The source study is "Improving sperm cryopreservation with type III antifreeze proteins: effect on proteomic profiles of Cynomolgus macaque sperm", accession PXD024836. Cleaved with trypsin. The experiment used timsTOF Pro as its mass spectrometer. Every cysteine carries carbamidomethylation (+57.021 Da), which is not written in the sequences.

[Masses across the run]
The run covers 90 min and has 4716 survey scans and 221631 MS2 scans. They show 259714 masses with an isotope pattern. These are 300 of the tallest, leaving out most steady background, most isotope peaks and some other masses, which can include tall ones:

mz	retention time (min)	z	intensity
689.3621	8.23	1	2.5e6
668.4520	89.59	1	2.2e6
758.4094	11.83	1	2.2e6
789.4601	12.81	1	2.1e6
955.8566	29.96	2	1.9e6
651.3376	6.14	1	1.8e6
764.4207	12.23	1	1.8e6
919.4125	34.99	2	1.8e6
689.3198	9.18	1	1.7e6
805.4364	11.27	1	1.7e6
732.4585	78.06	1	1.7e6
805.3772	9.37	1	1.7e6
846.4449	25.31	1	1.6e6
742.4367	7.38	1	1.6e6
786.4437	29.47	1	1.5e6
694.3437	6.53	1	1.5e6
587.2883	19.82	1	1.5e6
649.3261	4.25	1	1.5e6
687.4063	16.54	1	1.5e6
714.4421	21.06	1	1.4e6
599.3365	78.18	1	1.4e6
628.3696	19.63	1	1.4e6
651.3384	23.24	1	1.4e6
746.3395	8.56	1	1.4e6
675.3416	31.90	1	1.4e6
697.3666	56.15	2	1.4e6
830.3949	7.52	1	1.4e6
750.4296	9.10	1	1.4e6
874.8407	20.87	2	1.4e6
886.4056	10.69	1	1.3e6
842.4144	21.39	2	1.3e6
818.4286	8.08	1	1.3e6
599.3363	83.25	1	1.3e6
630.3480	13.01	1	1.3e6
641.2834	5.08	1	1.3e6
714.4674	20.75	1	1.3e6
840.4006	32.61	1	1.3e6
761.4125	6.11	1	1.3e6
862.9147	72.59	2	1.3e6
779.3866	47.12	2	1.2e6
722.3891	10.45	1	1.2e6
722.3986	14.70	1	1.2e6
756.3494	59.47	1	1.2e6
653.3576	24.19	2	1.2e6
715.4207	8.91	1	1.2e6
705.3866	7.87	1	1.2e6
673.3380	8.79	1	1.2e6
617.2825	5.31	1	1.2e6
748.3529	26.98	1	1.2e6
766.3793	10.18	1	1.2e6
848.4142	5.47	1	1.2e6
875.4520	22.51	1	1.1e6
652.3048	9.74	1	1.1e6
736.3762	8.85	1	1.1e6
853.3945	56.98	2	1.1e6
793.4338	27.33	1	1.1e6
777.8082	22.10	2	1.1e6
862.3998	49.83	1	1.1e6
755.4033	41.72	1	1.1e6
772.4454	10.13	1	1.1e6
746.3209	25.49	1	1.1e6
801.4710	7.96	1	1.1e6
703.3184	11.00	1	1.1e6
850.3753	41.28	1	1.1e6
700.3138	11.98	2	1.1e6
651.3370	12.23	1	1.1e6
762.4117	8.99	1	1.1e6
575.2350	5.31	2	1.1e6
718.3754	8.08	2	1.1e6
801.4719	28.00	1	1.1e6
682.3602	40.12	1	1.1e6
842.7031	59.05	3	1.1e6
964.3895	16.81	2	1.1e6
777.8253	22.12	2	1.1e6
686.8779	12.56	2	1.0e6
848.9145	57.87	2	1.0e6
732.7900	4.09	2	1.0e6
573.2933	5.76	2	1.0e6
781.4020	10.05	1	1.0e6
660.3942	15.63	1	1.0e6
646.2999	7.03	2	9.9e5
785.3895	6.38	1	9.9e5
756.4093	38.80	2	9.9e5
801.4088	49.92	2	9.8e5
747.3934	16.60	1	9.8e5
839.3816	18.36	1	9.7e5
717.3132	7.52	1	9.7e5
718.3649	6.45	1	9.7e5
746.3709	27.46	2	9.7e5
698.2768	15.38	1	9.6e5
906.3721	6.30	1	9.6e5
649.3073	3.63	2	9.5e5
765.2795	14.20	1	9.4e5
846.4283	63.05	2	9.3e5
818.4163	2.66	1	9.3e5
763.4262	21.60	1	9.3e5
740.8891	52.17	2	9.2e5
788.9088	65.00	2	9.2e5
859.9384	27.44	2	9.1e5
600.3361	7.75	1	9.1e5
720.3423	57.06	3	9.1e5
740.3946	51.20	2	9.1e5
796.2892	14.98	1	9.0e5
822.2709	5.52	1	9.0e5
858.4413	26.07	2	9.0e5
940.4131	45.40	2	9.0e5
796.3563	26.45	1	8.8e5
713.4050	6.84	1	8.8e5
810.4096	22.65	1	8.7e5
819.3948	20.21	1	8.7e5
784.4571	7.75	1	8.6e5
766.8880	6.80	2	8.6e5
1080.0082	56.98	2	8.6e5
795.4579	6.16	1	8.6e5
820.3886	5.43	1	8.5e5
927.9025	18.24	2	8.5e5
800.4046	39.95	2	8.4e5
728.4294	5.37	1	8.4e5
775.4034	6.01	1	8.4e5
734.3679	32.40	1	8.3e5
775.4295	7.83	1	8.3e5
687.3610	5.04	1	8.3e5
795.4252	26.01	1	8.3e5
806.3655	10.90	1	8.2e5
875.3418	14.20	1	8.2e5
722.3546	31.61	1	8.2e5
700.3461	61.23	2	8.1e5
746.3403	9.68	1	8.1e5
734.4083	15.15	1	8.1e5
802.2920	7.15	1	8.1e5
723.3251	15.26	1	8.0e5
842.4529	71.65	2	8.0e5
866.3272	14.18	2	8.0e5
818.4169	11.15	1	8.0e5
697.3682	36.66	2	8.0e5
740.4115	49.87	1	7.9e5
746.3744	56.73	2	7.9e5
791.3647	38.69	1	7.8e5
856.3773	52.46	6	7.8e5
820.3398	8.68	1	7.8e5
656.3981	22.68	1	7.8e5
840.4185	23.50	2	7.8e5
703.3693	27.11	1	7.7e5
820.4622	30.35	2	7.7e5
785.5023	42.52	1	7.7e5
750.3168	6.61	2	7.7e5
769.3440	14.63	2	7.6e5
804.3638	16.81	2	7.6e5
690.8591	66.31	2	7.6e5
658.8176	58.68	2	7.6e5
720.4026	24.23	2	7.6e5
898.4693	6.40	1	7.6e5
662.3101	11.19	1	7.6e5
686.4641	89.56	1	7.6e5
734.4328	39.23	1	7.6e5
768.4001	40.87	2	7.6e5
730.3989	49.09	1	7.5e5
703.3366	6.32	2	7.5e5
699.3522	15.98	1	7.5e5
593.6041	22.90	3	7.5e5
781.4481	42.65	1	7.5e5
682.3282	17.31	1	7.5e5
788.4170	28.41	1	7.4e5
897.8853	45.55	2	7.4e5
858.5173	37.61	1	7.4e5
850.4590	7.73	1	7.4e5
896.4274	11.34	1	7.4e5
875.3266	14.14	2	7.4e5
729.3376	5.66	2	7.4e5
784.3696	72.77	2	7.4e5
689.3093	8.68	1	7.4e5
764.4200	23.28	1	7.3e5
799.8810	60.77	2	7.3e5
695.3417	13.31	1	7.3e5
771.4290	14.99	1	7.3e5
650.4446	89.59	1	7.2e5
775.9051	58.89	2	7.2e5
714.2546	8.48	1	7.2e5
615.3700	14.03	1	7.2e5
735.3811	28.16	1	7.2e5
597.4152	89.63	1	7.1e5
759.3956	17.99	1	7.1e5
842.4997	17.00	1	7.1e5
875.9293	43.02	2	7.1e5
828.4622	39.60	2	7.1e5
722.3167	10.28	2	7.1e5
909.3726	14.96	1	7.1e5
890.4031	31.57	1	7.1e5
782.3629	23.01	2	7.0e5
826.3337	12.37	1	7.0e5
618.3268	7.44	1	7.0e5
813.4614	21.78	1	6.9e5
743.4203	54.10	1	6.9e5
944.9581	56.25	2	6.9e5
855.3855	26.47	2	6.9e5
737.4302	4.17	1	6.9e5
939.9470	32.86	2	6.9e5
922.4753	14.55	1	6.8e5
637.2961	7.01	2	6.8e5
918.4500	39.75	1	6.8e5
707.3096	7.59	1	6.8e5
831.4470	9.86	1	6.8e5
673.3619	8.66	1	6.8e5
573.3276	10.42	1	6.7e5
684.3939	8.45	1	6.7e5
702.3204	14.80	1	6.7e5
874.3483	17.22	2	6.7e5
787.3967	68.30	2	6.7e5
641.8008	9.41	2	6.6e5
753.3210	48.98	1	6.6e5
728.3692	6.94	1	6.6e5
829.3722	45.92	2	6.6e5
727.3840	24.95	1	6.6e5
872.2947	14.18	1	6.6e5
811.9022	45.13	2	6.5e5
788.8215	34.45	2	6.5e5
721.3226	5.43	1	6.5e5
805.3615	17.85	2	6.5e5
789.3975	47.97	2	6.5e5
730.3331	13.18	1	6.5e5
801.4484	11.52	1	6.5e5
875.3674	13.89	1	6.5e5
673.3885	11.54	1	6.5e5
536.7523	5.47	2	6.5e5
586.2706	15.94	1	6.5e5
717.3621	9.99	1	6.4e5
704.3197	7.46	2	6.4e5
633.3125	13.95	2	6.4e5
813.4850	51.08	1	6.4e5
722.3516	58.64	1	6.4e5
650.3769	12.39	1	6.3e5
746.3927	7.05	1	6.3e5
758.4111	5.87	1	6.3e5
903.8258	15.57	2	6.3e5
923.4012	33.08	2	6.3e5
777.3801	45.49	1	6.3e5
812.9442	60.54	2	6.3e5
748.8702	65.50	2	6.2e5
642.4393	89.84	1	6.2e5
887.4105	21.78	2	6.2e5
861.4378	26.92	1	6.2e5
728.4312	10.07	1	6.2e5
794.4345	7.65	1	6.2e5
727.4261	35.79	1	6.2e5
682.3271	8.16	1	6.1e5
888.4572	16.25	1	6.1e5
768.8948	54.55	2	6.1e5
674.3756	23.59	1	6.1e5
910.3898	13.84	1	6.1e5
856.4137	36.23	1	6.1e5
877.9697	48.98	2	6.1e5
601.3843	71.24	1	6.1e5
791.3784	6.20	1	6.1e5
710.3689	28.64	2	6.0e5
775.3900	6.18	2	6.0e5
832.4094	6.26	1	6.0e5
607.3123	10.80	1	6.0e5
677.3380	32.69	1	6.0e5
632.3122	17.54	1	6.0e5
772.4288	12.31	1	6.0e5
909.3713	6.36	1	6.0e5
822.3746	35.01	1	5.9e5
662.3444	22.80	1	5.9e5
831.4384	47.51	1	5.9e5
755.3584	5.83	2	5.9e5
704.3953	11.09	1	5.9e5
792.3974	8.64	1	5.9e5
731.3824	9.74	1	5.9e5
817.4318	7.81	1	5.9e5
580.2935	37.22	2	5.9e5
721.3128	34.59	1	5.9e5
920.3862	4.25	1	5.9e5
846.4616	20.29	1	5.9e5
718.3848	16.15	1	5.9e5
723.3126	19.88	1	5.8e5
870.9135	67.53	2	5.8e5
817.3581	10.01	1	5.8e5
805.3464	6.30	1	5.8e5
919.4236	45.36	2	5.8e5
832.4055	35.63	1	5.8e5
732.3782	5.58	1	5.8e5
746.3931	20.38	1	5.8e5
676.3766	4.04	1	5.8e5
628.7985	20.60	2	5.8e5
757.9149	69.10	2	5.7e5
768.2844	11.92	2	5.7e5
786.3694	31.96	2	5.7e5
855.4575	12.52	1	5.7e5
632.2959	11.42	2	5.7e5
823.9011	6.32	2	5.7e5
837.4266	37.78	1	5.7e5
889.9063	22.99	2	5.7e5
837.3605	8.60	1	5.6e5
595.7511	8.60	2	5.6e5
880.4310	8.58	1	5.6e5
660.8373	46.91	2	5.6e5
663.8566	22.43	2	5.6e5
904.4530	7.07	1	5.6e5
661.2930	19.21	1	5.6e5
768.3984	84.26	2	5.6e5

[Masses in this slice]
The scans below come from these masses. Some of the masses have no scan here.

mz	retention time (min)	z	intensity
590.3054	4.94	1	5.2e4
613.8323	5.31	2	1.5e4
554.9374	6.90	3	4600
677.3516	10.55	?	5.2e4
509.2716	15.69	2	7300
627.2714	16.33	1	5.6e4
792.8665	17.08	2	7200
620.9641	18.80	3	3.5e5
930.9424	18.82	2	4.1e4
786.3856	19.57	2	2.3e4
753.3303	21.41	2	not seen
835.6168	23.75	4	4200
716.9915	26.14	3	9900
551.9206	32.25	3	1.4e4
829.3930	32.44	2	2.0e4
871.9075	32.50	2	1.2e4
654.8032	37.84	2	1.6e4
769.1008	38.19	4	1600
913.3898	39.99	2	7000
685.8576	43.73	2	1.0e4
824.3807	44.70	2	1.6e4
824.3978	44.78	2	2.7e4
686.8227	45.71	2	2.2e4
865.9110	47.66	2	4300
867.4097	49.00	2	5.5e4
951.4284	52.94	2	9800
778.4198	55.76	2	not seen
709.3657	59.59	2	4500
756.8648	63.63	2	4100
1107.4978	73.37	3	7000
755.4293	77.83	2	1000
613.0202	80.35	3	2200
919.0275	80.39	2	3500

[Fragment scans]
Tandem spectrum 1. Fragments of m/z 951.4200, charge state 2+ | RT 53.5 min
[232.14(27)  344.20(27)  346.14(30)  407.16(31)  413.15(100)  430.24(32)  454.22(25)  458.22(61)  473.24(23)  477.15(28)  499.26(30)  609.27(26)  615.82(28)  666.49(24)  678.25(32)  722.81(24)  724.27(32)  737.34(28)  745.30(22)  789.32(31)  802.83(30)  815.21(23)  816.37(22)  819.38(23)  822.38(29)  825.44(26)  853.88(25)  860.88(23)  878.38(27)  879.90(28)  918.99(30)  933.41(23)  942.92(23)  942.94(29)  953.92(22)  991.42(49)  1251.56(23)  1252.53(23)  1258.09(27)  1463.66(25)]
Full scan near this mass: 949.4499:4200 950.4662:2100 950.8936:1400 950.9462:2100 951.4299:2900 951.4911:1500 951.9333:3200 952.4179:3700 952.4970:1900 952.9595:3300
Matched peaks:
y3 413.15
b4 458.22
y5 609.27
p-NH3++ 942.92
y9 991.42
Proposed peptides:
#1 SEQLPPCVNPGNPVFSC (uncertain)

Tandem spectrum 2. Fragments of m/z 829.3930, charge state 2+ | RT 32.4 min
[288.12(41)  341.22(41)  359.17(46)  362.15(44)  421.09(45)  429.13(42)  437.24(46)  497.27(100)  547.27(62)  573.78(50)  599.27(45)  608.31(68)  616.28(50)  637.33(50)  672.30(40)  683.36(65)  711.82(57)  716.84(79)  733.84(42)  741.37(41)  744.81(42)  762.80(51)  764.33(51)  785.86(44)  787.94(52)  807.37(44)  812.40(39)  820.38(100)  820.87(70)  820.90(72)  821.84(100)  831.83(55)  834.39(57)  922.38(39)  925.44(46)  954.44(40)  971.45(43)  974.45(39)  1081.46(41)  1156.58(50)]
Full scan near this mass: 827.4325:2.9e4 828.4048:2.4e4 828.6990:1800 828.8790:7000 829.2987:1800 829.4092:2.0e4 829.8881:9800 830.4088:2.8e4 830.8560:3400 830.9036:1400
Matched peaks:
y5 547.27
y12++ 716.84
b7-NH3 807.37
p-H2O++ 820.38
y7 834.39
b8 925.44
y8 971.45
Proposed peptides:
#1 PQNYLAHTWVADDK (favoured)

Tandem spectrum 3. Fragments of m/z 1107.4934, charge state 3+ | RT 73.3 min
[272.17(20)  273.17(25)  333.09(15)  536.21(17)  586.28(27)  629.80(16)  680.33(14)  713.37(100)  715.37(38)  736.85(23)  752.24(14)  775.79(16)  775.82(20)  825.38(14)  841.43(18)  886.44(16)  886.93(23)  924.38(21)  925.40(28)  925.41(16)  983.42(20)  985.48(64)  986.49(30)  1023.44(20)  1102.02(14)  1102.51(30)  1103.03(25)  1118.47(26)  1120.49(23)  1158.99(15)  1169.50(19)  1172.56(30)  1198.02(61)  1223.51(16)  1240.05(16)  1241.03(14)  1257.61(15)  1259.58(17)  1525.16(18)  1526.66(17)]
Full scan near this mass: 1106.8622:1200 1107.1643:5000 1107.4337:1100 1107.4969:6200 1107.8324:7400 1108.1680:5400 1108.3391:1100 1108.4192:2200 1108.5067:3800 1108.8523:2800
Matched peaks: -
Proposed peptides: none found

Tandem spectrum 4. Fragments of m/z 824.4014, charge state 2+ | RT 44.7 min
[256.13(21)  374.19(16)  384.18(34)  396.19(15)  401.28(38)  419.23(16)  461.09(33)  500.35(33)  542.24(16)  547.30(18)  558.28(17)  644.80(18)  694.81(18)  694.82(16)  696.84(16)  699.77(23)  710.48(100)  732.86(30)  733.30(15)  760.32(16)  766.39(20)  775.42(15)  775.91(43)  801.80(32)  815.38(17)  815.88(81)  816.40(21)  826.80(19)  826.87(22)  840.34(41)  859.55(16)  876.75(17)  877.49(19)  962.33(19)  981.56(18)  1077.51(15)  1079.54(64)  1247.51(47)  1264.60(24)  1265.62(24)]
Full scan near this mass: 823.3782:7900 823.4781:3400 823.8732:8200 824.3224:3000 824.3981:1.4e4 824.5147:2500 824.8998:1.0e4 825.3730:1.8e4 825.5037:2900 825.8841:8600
Matched peaks:
b3 256.13
b4 384.18
y3 401.28
y4 500.35
y12++ 696.84
y6 710.48
p-H3PO4++ 775.42
p-NH3++ 815.88
b9-H3PO4 840.34
y7 877.49
y9-H3PO4 981.56
y9 1079.54
b12 1247.51
Proposed peptides:
#1 SPAQGQSDS(ph)PIVLLR (probable)

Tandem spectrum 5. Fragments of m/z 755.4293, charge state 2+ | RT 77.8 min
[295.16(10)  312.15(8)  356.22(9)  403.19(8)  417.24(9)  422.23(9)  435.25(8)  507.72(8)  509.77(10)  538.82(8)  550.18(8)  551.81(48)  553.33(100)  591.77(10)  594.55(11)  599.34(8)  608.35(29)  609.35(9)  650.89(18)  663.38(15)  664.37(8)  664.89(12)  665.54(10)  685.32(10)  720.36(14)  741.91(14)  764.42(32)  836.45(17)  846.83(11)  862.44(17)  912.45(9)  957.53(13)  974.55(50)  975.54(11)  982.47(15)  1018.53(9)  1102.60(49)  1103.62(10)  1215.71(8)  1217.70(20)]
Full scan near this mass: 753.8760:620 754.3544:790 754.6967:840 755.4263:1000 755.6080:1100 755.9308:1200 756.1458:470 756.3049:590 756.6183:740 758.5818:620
Matched peaks:
y2 295.16
internal-PDV 312.15
b10++ 551.81
b5 553.33
b11-H2O++ 599.34
b11++ 608.35
b12++ 664.89
b7 764.42
y8 957.53
b9 974.55
b10 1102.60
Proposed peptides:
#1 KLPDVPNPLQILY (secure)

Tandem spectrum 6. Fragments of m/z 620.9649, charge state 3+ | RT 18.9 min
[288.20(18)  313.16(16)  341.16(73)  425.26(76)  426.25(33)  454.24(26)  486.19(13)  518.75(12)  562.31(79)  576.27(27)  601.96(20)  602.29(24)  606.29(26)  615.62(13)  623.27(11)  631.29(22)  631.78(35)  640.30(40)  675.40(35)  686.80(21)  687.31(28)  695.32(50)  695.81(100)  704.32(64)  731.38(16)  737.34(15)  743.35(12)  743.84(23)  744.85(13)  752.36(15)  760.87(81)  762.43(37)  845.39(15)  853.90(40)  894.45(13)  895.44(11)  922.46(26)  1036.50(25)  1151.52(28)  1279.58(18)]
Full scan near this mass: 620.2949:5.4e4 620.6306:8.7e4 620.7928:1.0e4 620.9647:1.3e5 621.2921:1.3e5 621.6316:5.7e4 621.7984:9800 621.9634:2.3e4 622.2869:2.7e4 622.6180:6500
Matched peaks:
y2 288.20
a3 313.16
b3 341.16
y3 425.26
b4 454.24
internal-QQDN 486.19
y8++ 518.75
y4 562.31
y9++ 576.27
y14+++ 601.96
y14+++ iso1 602.29
y10-H2O++ 631.29
y10-NH3++ 631.78
y10++ 640.30
y5 675.40
y11-H2O++ 695.32
y11-NH3++ 695.81
y11++ 704.32
y12-NH3++ 752.36
y12++ 760.87
y6 762.43
y13-NH3++ 845.39
y13++ 853.90
y7 922.46
y8 1036.50
y9 1151.52
y10 1279.58
Proposed peptides:
#1 GPWLQQDNCSLHHLR (secure)

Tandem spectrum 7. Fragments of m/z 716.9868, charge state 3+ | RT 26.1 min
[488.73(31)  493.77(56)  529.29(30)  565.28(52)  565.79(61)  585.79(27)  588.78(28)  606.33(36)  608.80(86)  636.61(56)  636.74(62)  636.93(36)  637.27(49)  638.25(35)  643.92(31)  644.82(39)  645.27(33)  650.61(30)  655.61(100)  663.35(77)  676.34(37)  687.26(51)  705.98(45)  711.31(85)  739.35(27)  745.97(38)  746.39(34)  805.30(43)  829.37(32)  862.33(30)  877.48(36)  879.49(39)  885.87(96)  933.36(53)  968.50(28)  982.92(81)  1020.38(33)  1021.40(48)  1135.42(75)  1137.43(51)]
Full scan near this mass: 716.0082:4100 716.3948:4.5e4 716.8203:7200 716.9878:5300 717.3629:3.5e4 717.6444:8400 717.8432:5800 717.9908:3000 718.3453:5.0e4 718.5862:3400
Matched peaks:
b11++ 565.28
b6 606.33
b12++ 608.80
y10++ 636.74
y4 645.27
y17+++ 655.61
b7 663.35
y11++ 687.26
p-NH3+++ 711.31
y5 805.30
y6 862.33
b9 877.48
y15++ 885.87
y7 933.36
y17++ 982.92
y8 1020.38
y9 1135.42
Proposed peptides:
#1 ALGHNLGLTHDSAGCYCFR (secure)

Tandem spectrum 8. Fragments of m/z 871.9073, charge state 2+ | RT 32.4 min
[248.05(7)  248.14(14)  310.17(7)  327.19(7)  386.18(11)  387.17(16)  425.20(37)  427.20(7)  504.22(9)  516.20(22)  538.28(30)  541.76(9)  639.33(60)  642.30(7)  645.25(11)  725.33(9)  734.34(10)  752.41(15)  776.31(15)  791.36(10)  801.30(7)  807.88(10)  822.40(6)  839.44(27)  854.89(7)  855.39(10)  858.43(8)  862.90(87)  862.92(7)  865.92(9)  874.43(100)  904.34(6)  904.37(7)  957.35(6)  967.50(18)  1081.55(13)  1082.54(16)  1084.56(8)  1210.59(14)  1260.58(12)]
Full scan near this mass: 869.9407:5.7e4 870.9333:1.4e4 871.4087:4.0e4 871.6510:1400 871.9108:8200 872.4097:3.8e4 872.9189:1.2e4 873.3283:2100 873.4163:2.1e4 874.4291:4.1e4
Matched peaks:
a2 248.14
y2 310.17
b3-H2O 386.18
b3-NH3 387.17
y3 425.20
b4-NH3 516.20
y4 538.28
y5 639.33
b5-NH3 645.25
y12-H2O++ 725.33
y12++ 734.34
y6 752.41
b6 776.31
y13++ 807.88
y7 839.44
p-H2O++ 862.90
b7 904.37
y8 967.50
y9 1081.55
y10 1210.59
Proposed peptides:
#1 QFQEENQSLTLDYK (secure)

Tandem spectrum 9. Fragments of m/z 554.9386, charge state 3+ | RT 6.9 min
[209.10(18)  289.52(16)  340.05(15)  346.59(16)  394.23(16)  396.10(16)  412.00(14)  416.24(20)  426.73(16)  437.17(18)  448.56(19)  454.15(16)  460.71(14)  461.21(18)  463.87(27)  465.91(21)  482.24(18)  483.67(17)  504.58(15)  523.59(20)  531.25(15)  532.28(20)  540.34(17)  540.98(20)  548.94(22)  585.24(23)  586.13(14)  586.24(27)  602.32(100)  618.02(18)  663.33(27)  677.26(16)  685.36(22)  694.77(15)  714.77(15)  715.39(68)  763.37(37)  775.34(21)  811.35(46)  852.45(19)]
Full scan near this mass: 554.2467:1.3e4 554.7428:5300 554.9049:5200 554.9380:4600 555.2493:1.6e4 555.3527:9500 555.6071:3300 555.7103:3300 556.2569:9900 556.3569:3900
Matched peaks:
b2 209.10
y8++ 426.73
y9-H2O++ 482.24
b9++ 531.25
p-H2O+++ 548.94
y6 602.32
y12++ 663.33
y7 715.39
y14++ 763.37
b7 811.35
y8 852.45
Proposed peptides:
#1 HAETDKEHLADAIGR (probable)

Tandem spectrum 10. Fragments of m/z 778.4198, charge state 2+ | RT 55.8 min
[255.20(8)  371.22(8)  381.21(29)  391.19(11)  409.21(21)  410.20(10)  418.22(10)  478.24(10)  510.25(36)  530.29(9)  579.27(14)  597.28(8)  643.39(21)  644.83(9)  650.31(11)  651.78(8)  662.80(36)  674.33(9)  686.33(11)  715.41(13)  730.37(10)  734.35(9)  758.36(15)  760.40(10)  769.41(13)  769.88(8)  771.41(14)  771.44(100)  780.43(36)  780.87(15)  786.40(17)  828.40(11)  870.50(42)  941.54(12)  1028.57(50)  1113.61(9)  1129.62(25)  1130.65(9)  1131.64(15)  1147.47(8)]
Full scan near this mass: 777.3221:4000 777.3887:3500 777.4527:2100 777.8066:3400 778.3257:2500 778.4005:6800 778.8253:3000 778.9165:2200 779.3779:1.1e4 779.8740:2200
Matched peaks:
b4-H2O 409.21
b5-H2O 510.25
y4 530.29
b6-H2O 597.28
y5 643.39
b7 686.33
p-H2O++ 769.41
y7 771.44
y8 870.50
y9 941.54
y10 1028.57
y11 1129.62
Proposed peptides:
#1 EPTVTSAVGALLQNR (probable)

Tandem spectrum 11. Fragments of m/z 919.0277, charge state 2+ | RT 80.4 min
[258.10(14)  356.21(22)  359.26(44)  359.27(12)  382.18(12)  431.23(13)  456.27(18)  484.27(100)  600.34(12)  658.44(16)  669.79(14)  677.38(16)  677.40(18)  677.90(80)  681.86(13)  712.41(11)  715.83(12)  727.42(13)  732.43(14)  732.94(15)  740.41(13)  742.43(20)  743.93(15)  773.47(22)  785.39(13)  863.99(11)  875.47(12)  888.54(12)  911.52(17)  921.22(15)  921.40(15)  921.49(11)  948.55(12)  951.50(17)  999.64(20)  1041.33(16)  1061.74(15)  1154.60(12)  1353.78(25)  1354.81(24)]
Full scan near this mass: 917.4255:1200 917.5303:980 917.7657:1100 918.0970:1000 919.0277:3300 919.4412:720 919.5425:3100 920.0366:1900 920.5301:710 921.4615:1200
Matched peaks:
b3 356.21
y3 359.27
b4 484.27
y6 658.44
y12++ 677.40
y13-H2O++ 732.43
y13-H2O++ iso1 732.94
y7 773.47
b8 951.50
y9 999.64
y12 1353.78
Proposed peptides:
#1 ILEQPQELLDSIVLVK (probable)

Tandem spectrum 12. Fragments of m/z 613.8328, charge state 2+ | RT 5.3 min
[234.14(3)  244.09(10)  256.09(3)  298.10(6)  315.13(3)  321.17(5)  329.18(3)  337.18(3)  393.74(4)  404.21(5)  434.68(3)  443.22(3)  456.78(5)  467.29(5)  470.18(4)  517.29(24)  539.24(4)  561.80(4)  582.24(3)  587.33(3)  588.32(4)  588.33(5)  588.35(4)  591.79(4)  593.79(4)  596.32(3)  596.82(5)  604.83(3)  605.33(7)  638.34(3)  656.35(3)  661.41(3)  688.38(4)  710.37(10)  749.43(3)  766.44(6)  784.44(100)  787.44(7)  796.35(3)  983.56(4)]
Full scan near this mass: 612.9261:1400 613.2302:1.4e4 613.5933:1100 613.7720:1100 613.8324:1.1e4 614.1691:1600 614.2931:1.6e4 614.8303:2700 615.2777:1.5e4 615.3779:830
Matched peaks:
y2 234.14
b2 244.09
b3-NH3 298.10
b3 315.13
y3 321.17
internal-EAK 329.18
b8++ 404.21
b4 443.22
y9++ 456.78
y5 517.29
y6 588.33
p-H2O++ 604.83
p-NH3++ 605.33
b7 710.37
y8-H2O 766.44
y8 784.44
y10 983.56
Proposed peptides:
#1 NEAKPVAPVSSK (secure)

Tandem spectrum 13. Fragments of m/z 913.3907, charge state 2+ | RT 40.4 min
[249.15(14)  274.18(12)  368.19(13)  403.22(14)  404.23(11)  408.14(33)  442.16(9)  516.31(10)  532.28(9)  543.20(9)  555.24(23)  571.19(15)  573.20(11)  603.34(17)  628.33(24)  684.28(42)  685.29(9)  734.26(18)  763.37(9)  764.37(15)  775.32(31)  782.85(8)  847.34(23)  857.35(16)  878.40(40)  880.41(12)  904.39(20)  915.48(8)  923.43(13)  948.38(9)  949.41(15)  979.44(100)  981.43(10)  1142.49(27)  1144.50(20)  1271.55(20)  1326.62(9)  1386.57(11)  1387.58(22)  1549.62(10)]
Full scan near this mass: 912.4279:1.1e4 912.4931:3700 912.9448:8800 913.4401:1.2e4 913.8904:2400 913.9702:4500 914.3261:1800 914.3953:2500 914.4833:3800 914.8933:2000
Matched peaks:
a2 249.15
y2 274.18
y3 403.22
internal-YDE 408.14
y4 516.31
b4 555.24
internal-YYDE 571.19
y5 603.34
b5 684.28
y6 763.37
y12++ 775.32
b6 847.34
y7 878.40
p-H2O++ 904.39
b7 948.38
y8 979.44
y9 1142.49
y10 1271.55
y11 1386.57
y12 1549.62
Proposed peptides:
#1 IYYDEYTDCSLEVR (secure)

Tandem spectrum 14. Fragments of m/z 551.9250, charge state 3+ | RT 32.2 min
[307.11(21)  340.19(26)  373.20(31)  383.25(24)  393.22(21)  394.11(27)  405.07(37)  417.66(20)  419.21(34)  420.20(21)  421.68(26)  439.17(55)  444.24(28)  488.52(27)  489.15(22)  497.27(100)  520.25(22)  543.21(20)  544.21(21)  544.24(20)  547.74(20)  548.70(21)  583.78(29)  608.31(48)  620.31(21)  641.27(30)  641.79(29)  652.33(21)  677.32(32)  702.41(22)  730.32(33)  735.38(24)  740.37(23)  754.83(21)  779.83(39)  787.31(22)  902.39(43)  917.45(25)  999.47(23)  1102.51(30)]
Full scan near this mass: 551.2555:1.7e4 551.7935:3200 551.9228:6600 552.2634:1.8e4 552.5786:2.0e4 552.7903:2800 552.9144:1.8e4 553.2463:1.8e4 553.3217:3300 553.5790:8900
Matched peaks:
b3 439.17
y4 444.24
y5-H2O 497.27
y10++ 608.31
y6 652.33
y7-H2O 735.38
Proposed peptides:
#1 DWHLWYTHAAPEK (probable)

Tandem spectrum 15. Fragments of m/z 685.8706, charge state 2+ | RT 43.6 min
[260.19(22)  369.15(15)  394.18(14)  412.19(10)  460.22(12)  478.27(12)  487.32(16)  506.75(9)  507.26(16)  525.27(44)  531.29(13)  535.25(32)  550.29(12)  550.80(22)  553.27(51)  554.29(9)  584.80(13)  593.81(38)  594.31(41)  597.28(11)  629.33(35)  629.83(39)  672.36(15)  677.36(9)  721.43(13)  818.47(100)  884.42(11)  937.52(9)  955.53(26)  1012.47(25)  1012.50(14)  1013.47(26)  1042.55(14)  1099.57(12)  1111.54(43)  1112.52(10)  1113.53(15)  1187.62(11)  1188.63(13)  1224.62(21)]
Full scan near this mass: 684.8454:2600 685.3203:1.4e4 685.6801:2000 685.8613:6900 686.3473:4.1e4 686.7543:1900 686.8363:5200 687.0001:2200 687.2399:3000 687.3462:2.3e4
Matched peaks:
y2 260.19
internal-SGSH 369.15
internal-PFSQ 460.22
y8++ 478.27
y4 487.32
b10++ 506.75
a6 525.27
b6-H2O 535.25
y10++ 550.29
b6 553.27
y11-H2O++ 584.80
y11++ 593.81
y11++ iso1 594.31
y12++ 629.33
y12++ iso1 629.83
internal-PFSQVL 672.36
p-NH3++ 677.36
y6 721.43
y7 818.47
b9 884.42
y8-H2O 937.52
y8 955.53
b10 1012.47
b10 iso1 1013.47
y9 1042.55
y10 1099.57
b11 1111.54
b12 1224.62
Proposed peptides:
#1 IASGSHPFSQVLK (secure)

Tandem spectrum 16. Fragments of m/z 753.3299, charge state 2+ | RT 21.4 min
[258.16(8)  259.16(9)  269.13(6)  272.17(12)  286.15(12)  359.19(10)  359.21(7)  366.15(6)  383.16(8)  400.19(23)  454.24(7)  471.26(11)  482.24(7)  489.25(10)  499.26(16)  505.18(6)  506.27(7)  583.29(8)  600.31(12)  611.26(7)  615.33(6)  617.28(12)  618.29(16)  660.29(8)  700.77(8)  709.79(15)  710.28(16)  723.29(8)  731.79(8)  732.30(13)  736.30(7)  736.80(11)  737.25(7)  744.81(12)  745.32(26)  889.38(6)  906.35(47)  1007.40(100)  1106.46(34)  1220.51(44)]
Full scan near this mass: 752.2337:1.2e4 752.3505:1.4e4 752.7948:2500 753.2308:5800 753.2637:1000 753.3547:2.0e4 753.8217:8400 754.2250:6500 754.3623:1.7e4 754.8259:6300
Matched peaks:
a2 258.16
y2 272.17
b2 286.15
b3-NH3 383.16
b3 400.19
a4 471.26
b4-NH3 482.24
b4 499.26
b5-NH3 583.29
b5 600.31
y5 617.28
y11++ 660.29
p-NH3++ 744.81
b7 889.38
y7 906.35
y8 1007.40
y9 1106.46
y10 1220.51
Proposed peptides:
#1 WVNVTCEEESPR (secure)

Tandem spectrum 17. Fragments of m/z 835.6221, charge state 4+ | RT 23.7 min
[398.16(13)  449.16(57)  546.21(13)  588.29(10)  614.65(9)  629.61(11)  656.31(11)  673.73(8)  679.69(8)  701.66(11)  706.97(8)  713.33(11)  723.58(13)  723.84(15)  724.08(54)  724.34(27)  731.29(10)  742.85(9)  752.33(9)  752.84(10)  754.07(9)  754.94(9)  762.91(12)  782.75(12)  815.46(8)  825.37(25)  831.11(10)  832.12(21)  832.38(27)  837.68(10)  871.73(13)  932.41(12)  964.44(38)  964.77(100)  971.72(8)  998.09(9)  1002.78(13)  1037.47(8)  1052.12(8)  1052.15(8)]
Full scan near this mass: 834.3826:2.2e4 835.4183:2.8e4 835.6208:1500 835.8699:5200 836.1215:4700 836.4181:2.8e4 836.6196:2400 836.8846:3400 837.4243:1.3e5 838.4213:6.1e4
Matched peaks: -
Proposed peptides: unknown

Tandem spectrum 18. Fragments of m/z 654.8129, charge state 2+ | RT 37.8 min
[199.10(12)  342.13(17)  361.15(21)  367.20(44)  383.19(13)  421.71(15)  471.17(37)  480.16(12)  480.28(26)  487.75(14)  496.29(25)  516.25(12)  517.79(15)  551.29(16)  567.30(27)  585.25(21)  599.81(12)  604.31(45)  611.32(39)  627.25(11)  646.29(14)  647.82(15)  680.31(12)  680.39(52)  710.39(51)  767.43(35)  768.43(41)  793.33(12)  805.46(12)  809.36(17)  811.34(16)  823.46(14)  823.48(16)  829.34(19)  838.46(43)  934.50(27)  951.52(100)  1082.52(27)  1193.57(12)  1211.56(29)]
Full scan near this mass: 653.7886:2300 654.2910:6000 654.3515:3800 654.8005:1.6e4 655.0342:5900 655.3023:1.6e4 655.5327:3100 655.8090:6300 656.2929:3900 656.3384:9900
Matched peaks:
b3 342.13
y3 367.20
b4 471.17
y4 480.28
y5 567.30
p-NH3++ 646.29
y6 680.39
y7 767.43
b8-H2O 811.34
b8 829.34
y8 838.46
y10 1082.52
y11-H2O 1193.57
y11 1211.56
Proposed peptides:
#1 PEDEASLSLYGK (secure)

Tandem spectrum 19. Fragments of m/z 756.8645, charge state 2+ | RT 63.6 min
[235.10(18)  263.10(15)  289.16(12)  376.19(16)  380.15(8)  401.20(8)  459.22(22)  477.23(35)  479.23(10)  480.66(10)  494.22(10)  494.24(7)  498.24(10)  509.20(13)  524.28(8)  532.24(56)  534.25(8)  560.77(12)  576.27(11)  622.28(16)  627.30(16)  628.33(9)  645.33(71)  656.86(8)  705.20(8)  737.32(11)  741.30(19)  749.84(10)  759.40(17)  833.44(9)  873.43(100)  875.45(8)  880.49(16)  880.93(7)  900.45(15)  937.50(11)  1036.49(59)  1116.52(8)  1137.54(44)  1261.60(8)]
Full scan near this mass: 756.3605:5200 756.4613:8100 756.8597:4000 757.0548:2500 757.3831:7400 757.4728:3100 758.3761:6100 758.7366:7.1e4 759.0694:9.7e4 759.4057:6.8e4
Matched peaks:
a2 235.10
b2 263.10
y2 289.16
b3 376.19
b4-H2O 459.22
b4 477.23
y4 532.24
b5-H2O 622.28
y5 645.33
b6-H2O 737.32
y7 873.43
y8 1036.49
y9 1137.54
Proposed peptides:
#1 DFLTYDILDQNR (secure)

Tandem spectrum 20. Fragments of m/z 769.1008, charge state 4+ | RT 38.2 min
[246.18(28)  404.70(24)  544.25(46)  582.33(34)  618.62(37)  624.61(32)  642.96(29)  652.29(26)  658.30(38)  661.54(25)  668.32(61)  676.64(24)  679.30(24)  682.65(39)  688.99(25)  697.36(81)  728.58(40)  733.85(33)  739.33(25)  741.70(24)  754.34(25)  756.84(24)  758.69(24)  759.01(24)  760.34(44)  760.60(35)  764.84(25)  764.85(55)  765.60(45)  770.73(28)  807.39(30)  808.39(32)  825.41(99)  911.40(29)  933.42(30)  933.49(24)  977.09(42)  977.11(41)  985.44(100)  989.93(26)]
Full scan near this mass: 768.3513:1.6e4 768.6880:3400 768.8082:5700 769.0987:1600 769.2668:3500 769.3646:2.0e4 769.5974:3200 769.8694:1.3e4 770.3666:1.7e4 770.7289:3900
Matched peaks:
y2 246.18
y8-NH3++ 404.70
y6 582.33
b11++ 668.32
y7 697.36
b12++ 733.85
p-NH3++++ 764.85
y8-H2O 807.39
y8-NH3 808.39
y8 825.41
y25+++ 933.42
y9 985.44
Proposed peptides:
#1 FQGLQHLLCTHMSTMTTTCQDAGHAVK (probable)

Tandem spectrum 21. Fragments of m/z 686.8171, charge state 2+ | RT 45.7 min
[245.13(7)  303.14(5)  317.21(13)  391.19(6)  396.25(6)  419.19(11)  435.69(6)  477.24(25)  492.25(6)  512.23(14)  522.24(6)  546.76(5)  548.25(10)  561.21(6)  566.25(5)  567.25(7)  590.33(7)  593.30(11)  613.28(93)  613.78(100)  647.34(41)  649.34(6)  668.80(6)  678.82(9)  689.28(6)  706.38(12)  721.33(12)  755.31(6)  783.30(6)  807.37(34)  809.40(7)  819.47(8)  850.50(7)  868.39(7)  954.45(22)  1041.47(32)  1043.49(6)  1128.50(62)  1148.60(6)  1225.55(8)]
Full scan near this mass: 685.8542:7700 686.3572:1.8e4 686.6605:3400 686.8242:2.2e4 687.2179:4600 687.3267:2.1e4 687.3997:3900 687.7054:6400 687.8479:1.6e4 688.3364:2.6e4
Matched peaks:
b2 245.13
y3 317.21
b4 419.19
y4 477.24
y9-H2O++ 512.23
b5-H2O 548.25
b5 566.25
y5 590.33
y11++ 613.28
y11++ iso1 613.78
y6 647.34
b7 783.30
y7 807.37
y8 954.45
y9 1041.47
y10 1128.50
y11 1225.55
Proposed peptides:
#1 FPSSFCGICGLK (secure)

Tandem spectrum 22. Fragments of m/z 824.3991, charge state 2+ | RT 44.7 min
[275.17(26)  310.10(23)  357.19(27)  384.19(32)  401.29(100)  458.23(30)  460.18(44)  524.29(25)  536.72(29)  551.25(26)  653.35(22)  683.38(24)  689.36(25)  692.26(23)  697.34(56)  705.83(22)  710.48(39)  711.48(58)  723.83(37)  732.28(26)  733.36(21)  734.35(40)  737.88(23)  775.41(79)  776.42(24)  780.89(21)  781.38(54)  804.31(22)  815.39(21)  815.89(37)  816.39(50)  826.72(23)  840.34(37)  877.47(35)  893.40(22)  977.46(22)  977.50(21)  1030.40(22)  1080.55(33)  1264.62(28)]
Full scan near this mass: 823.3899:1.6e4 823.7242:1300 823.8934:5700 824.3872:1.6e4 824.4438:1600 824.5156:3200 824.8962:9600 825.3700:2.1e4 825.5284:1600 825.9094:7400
The same precursor as scan 4 and at about the same time. The peaks in common include that scan's b4, y3, y6 and y7.
Matched peaks:
b4 384.19
y3 401.29
b6-H2O 551.25
y13-H3PO4++ 683.38
y6 710.48
p-H3PO4++ 775.41
y14++ 780.89
p-H2O++ 815.39
p-NH3++ 815.89
p-NH3++ iso1 816.39
b9-H3PO4 840.34
y7 877.47
y11 1264.62
Proposed peptides:
#1 SPAQGQSDS(ph)PIVLLR (favoured)
#2 SPAQGQS(ph)DSPIVLLR (outside chance)
The site of the modification is ambiguous.

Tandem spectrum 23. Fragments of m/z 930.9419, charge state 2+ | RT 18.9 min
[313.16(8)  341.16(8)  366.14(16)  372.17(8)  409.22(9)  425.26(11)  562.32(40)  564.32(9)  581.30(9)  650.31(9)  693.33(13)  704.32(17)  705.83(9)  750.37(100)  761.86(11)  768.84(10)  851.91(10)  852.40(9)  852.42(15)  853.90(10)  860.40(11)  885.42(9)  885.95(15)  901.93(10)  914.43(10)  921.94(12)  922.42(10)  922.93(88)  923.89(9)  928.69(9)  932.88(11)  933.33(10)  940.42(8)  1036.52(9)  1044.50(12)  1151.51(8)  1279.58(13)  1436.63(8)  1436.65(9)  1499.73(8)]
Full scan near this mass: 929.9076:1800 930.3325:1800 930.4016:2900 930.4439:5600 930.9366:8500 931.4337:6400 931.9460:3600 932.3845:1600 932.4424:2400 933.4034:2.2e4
The same neutral mass as scan 6, in a different charge state and at about the same time. The peaks in common include scan 6's b3, y3, y4, y8, y9, y10, y11++ and y13++.
Matched peaks:
a3 313.16
b3 341.16
y3 425.26
y4 562.32
b6-NH3 693.33
y11++ 704.32
y13++ 853.90
p-H2O++ 921.94
p-NH3++ 922.42
y8 1036.52
y9 1151.51
y10 1279.58
b12 1436.65
Proposed peptides:
#1 GPWLQQDNCSLHHLR (secure)

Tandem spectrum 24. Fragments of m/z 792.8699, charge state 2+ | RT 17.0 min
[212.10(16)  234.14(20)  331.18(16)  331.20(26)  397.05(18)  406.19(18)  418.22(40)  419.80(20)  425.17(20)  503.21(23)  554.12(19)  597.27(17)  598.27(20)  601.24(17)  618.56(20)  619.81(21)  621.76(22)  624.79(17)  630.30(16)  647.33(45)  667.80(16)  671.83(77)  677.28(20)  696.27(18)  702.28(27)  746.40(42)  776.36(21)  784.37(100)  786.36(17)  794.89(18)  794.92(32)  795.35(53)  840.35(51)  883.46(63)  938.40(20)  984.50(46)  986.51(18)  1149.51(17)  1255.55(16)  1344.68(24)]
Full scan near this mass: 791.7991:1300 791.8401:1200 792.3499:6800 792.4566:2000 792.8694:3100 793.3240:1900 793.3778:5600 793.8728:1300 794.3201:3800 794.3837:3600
Matched peaks:
internal-PN 212.10
y2 234.14
y3 331.20
y4 418.22
internal-PNFTH 597.27
b5 601.24
y6-NH3 630.30
y6 647.33
b12-NH3++ 667.80
y12++ 671.83
b6 702.28
y7 746.40
p-NH3++ 784.37
y8 883.46
b8 938.40
y9 984.50
b10-H2O 1149.51
Proposed peptides:
#1 (pyro)-QMPNFTHVQTSPSK (secure)

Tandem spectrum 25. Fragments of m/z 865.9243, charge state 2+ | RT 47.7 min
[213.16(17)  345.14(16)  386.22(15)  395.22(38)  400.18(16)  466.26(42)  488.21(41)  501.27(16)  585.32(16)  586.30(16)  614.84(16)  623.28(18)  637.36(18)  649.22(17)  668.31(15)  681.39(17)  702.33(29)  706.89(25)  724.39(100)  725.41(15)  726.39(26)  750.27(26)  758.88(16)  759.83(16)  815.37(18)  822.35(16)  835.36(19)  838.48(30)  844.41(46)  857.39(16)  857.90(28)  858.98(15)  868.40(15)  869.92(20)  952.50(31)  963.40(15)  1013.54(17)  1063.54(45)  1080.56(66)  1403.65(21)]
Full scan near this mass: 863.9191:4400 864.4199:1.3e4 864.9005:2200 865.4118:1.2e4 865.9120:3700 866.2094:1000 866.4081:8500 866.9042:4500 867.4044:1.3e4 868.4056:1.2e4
Matched peaks:
b2 213.16
y3 395.22
y4 466.26
b4 488.21
y5 637.36
y11++ 702.33
y6 724.39
y12++ 759.83
y8 952.50
y9-NH3 1063.54
y9 1080.56
y11 1403.65
Proposed peptides:
#1 LVDCYQDISK(carb)AFTK (probable)

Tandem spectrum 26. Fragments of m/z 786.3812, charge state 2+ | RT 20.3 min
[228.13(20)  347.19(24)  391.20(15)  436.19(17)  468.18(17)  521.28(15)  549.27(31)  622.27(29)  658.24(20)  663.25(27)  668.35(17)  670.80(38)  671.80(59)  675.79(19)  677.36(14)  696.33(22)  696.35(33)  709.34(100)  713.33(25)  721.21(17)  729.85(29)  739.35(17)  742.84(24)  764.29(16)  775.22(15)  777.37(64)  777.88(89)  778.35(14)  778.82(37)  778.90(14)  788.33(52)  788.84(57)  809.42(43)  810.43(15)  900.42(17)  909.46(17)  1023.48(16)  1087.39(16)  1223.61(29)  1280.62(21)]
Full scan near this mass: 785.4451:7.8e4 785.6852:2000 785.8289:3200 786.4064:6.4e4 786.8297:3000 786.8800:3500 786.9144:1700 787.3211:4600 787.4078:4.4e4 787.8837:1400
Matched peaks:
y3 347.19
b5 436.19
a6 521.28
b6 549.27
b7 696.35
y13++ 709.34
b14++ 713.33
p-H2O++ 777.37
p-NH3++ 777.88
b8 809.42
y9 1023.48
y11 1223.61
y12 1280.62
Proposed peptides:
#1 PGHGSLFIEDTAAEK (secure)

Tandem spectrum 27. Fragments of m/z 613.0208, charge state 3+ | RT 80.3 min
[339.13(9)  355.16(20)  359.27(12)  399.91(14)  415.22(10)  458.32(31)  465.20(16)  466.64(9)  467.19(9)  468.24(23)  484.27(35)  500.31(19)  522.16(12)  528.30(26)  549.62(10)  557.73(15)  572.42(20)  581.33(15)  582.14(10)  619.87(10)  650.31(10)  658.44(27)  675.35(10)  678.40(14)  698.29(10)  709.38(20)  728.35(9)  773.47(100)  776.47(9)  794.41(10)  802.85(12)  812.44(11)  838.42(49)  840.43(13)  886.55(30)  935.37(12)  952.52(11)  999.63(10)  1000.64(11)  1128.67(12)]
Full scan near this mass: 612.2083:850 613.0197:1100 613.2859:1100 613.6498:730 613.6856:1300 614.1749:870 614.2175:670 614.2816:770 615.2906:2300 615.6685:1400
The same neutral mass as scan 11, at another charge and at about the same time. Shared peaks include scan 11's b4, y3, y6, y7 and y9.
Matched peaks:
internal-EQP 355.16
y3 359.27
y4 458.32
b4 484.27
b5 581.33
y11-H2O++ 619.87
y6 658.44
b6 709.38
y7 773.47
b7 838.42
y8 886.55
y9 999.63
y9 iso1 1000.64
y10 1128.67
Proposed peptides:
#1 ILEQPQELLDSIVLVK (secure)

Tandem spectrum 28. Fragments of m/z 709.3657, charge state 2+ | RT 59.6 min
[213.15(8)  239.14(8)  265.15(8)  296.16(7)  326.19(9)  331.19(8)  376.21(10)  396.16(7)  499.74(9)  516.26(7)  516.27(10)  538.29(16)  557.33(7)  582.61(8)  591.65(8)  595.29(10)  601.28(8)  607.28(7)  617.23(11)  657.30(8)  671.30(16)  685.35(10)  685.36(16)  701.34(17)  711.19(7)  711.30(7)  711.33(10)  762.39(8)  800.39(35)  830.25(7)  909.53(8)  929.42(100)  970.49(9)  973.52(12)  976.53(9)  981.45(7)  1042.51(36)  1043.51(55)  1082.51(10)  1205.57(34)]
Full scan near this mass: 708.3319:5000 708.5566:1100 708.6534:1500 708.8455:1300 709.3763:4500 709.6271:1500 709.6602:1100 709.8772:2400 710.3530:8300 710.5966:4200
Matched peaks:
y4 538.29
y5 685.36
y6 800.39
y7 929.42
y8 1042.51
b8 1043.51
y9 1205.57
Proposed peptides:
#1 VLYLEDFYVTR (secure)

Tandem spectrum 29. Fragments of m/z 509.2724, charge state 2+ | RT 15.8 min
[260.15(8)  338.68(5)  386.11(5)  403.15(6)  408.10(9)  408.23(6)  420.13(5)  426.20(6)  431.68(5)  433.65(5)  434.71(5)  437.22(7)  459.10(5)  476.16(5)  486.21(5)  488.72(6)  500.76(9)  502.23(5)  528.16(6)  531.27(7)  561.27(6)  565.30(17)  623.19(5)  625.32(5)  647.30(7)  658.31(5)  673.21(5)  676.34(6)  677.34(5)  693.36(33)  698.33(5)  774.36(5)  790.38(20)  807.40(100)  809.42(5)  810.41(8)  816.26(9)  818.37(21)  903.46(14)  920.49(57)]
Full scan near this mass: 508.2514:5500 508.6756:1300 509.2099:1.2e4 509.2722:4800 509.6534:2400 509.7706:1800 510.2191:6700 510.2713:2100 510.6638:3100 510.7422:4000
Matched peaks:
p-NH3++ 500.76
y4 565.30
y5-NH3 676.34
y5 693.36
y6-NH3 790.38
y6 807.40
y7-NH3 903.46
y7 920.49
Proposed peptides:
#1 PLNQYQVR (secure)

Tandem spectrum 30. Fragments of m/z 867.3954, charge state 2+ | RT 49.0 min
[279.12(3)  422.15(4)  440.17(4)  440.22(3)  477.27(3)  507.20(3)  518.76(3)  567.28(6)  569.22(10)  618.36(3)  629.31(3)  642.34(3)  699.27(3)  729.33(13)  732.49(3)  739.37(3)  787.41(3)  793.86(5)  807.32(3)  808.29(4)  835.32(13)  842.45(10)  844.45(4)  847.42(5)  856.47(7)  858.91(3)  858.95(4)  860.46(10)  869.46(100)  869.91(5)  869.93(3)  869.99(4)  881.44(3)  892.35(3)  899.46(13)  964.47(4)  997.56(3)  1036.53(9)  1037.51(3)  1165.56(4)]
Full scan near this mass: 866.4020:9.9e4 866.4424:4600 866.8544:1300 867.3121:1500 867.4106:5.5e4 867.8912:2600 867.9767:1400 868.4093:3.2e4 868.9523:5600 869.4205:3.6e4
Matched peaks:
internal-EYE 422.15
b3 440.17
y8++ 518.76
b4 569.22
y11++ 729.33
y12++ 793.86
a6 807.32
b6 835.32
y6 842.45
b7 892.35
y7 899.46
y8 1036.53
y9 1165.56
Proposed peptides:
#1 FEYEEHGPFFLYR (secure)

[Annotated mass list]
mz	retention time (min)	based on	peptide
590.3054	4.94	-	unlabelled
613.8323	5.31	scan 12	NEAKPVAPVSSK
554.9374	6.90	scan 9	HAETDKEHLADAIGR
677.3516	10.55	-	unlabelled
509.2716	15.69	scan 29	PLNQYQVR
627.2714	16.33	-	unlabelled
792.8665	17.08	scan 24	(pyro)-QMPNFTHVQTSPSK
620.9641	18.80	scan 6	GPWLQQDNCSLHHLR
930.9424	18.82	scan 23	GPWLQQDNCSLHHLR
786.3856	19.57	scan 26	PGHGSLFIEDTAAEK
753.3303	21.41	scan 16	WVNVTCEEESPR
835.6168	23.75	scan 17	unlabelled
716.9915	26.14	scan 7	ALGHNLGLTHDSAGCYCFR
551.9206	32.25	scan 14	DWHLWYTHAAPEK
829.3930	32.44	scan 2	PQNYLAHTWVADDK (uncertain)
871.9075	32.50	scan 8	QFQEENQSLTLDYK
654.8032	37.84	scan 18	PEDEASLSLYGK
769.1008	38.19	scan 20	FQGLQHLLCTHMSTMTTTCQDAGHAVK
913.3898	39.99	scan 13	IYYDEYTDCSLEVR
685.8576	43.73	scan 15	IASGSHPFSQVLK
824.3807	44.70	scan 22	SPAQGQSDS(ph)PIVLLR (uncertain)
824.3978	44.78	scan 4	SPAQGQSDS(ph)PIVLLR
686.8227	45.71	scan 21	FPSSFCGICGLK
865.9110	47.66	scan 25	LVDCYQDISK(carb)AFTK
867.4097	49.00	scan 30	FEYEEHGPFFLYR
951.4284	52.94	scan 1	SEQLPPCVNPGNPVFSC (uncertain)
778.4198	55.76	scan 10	EPTVTSAVGALLQNR
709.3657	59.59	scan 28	VLYLEDFYVTR
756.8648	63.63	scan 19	DFLTYDILDQNR
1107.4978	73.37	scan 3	unlabelled
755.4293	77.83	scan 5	KLPDVPNPLQILY
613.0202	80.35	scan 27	ILEQPQELLDSIVLVK
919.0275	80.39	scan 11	ILEQPQELLDSIVLVK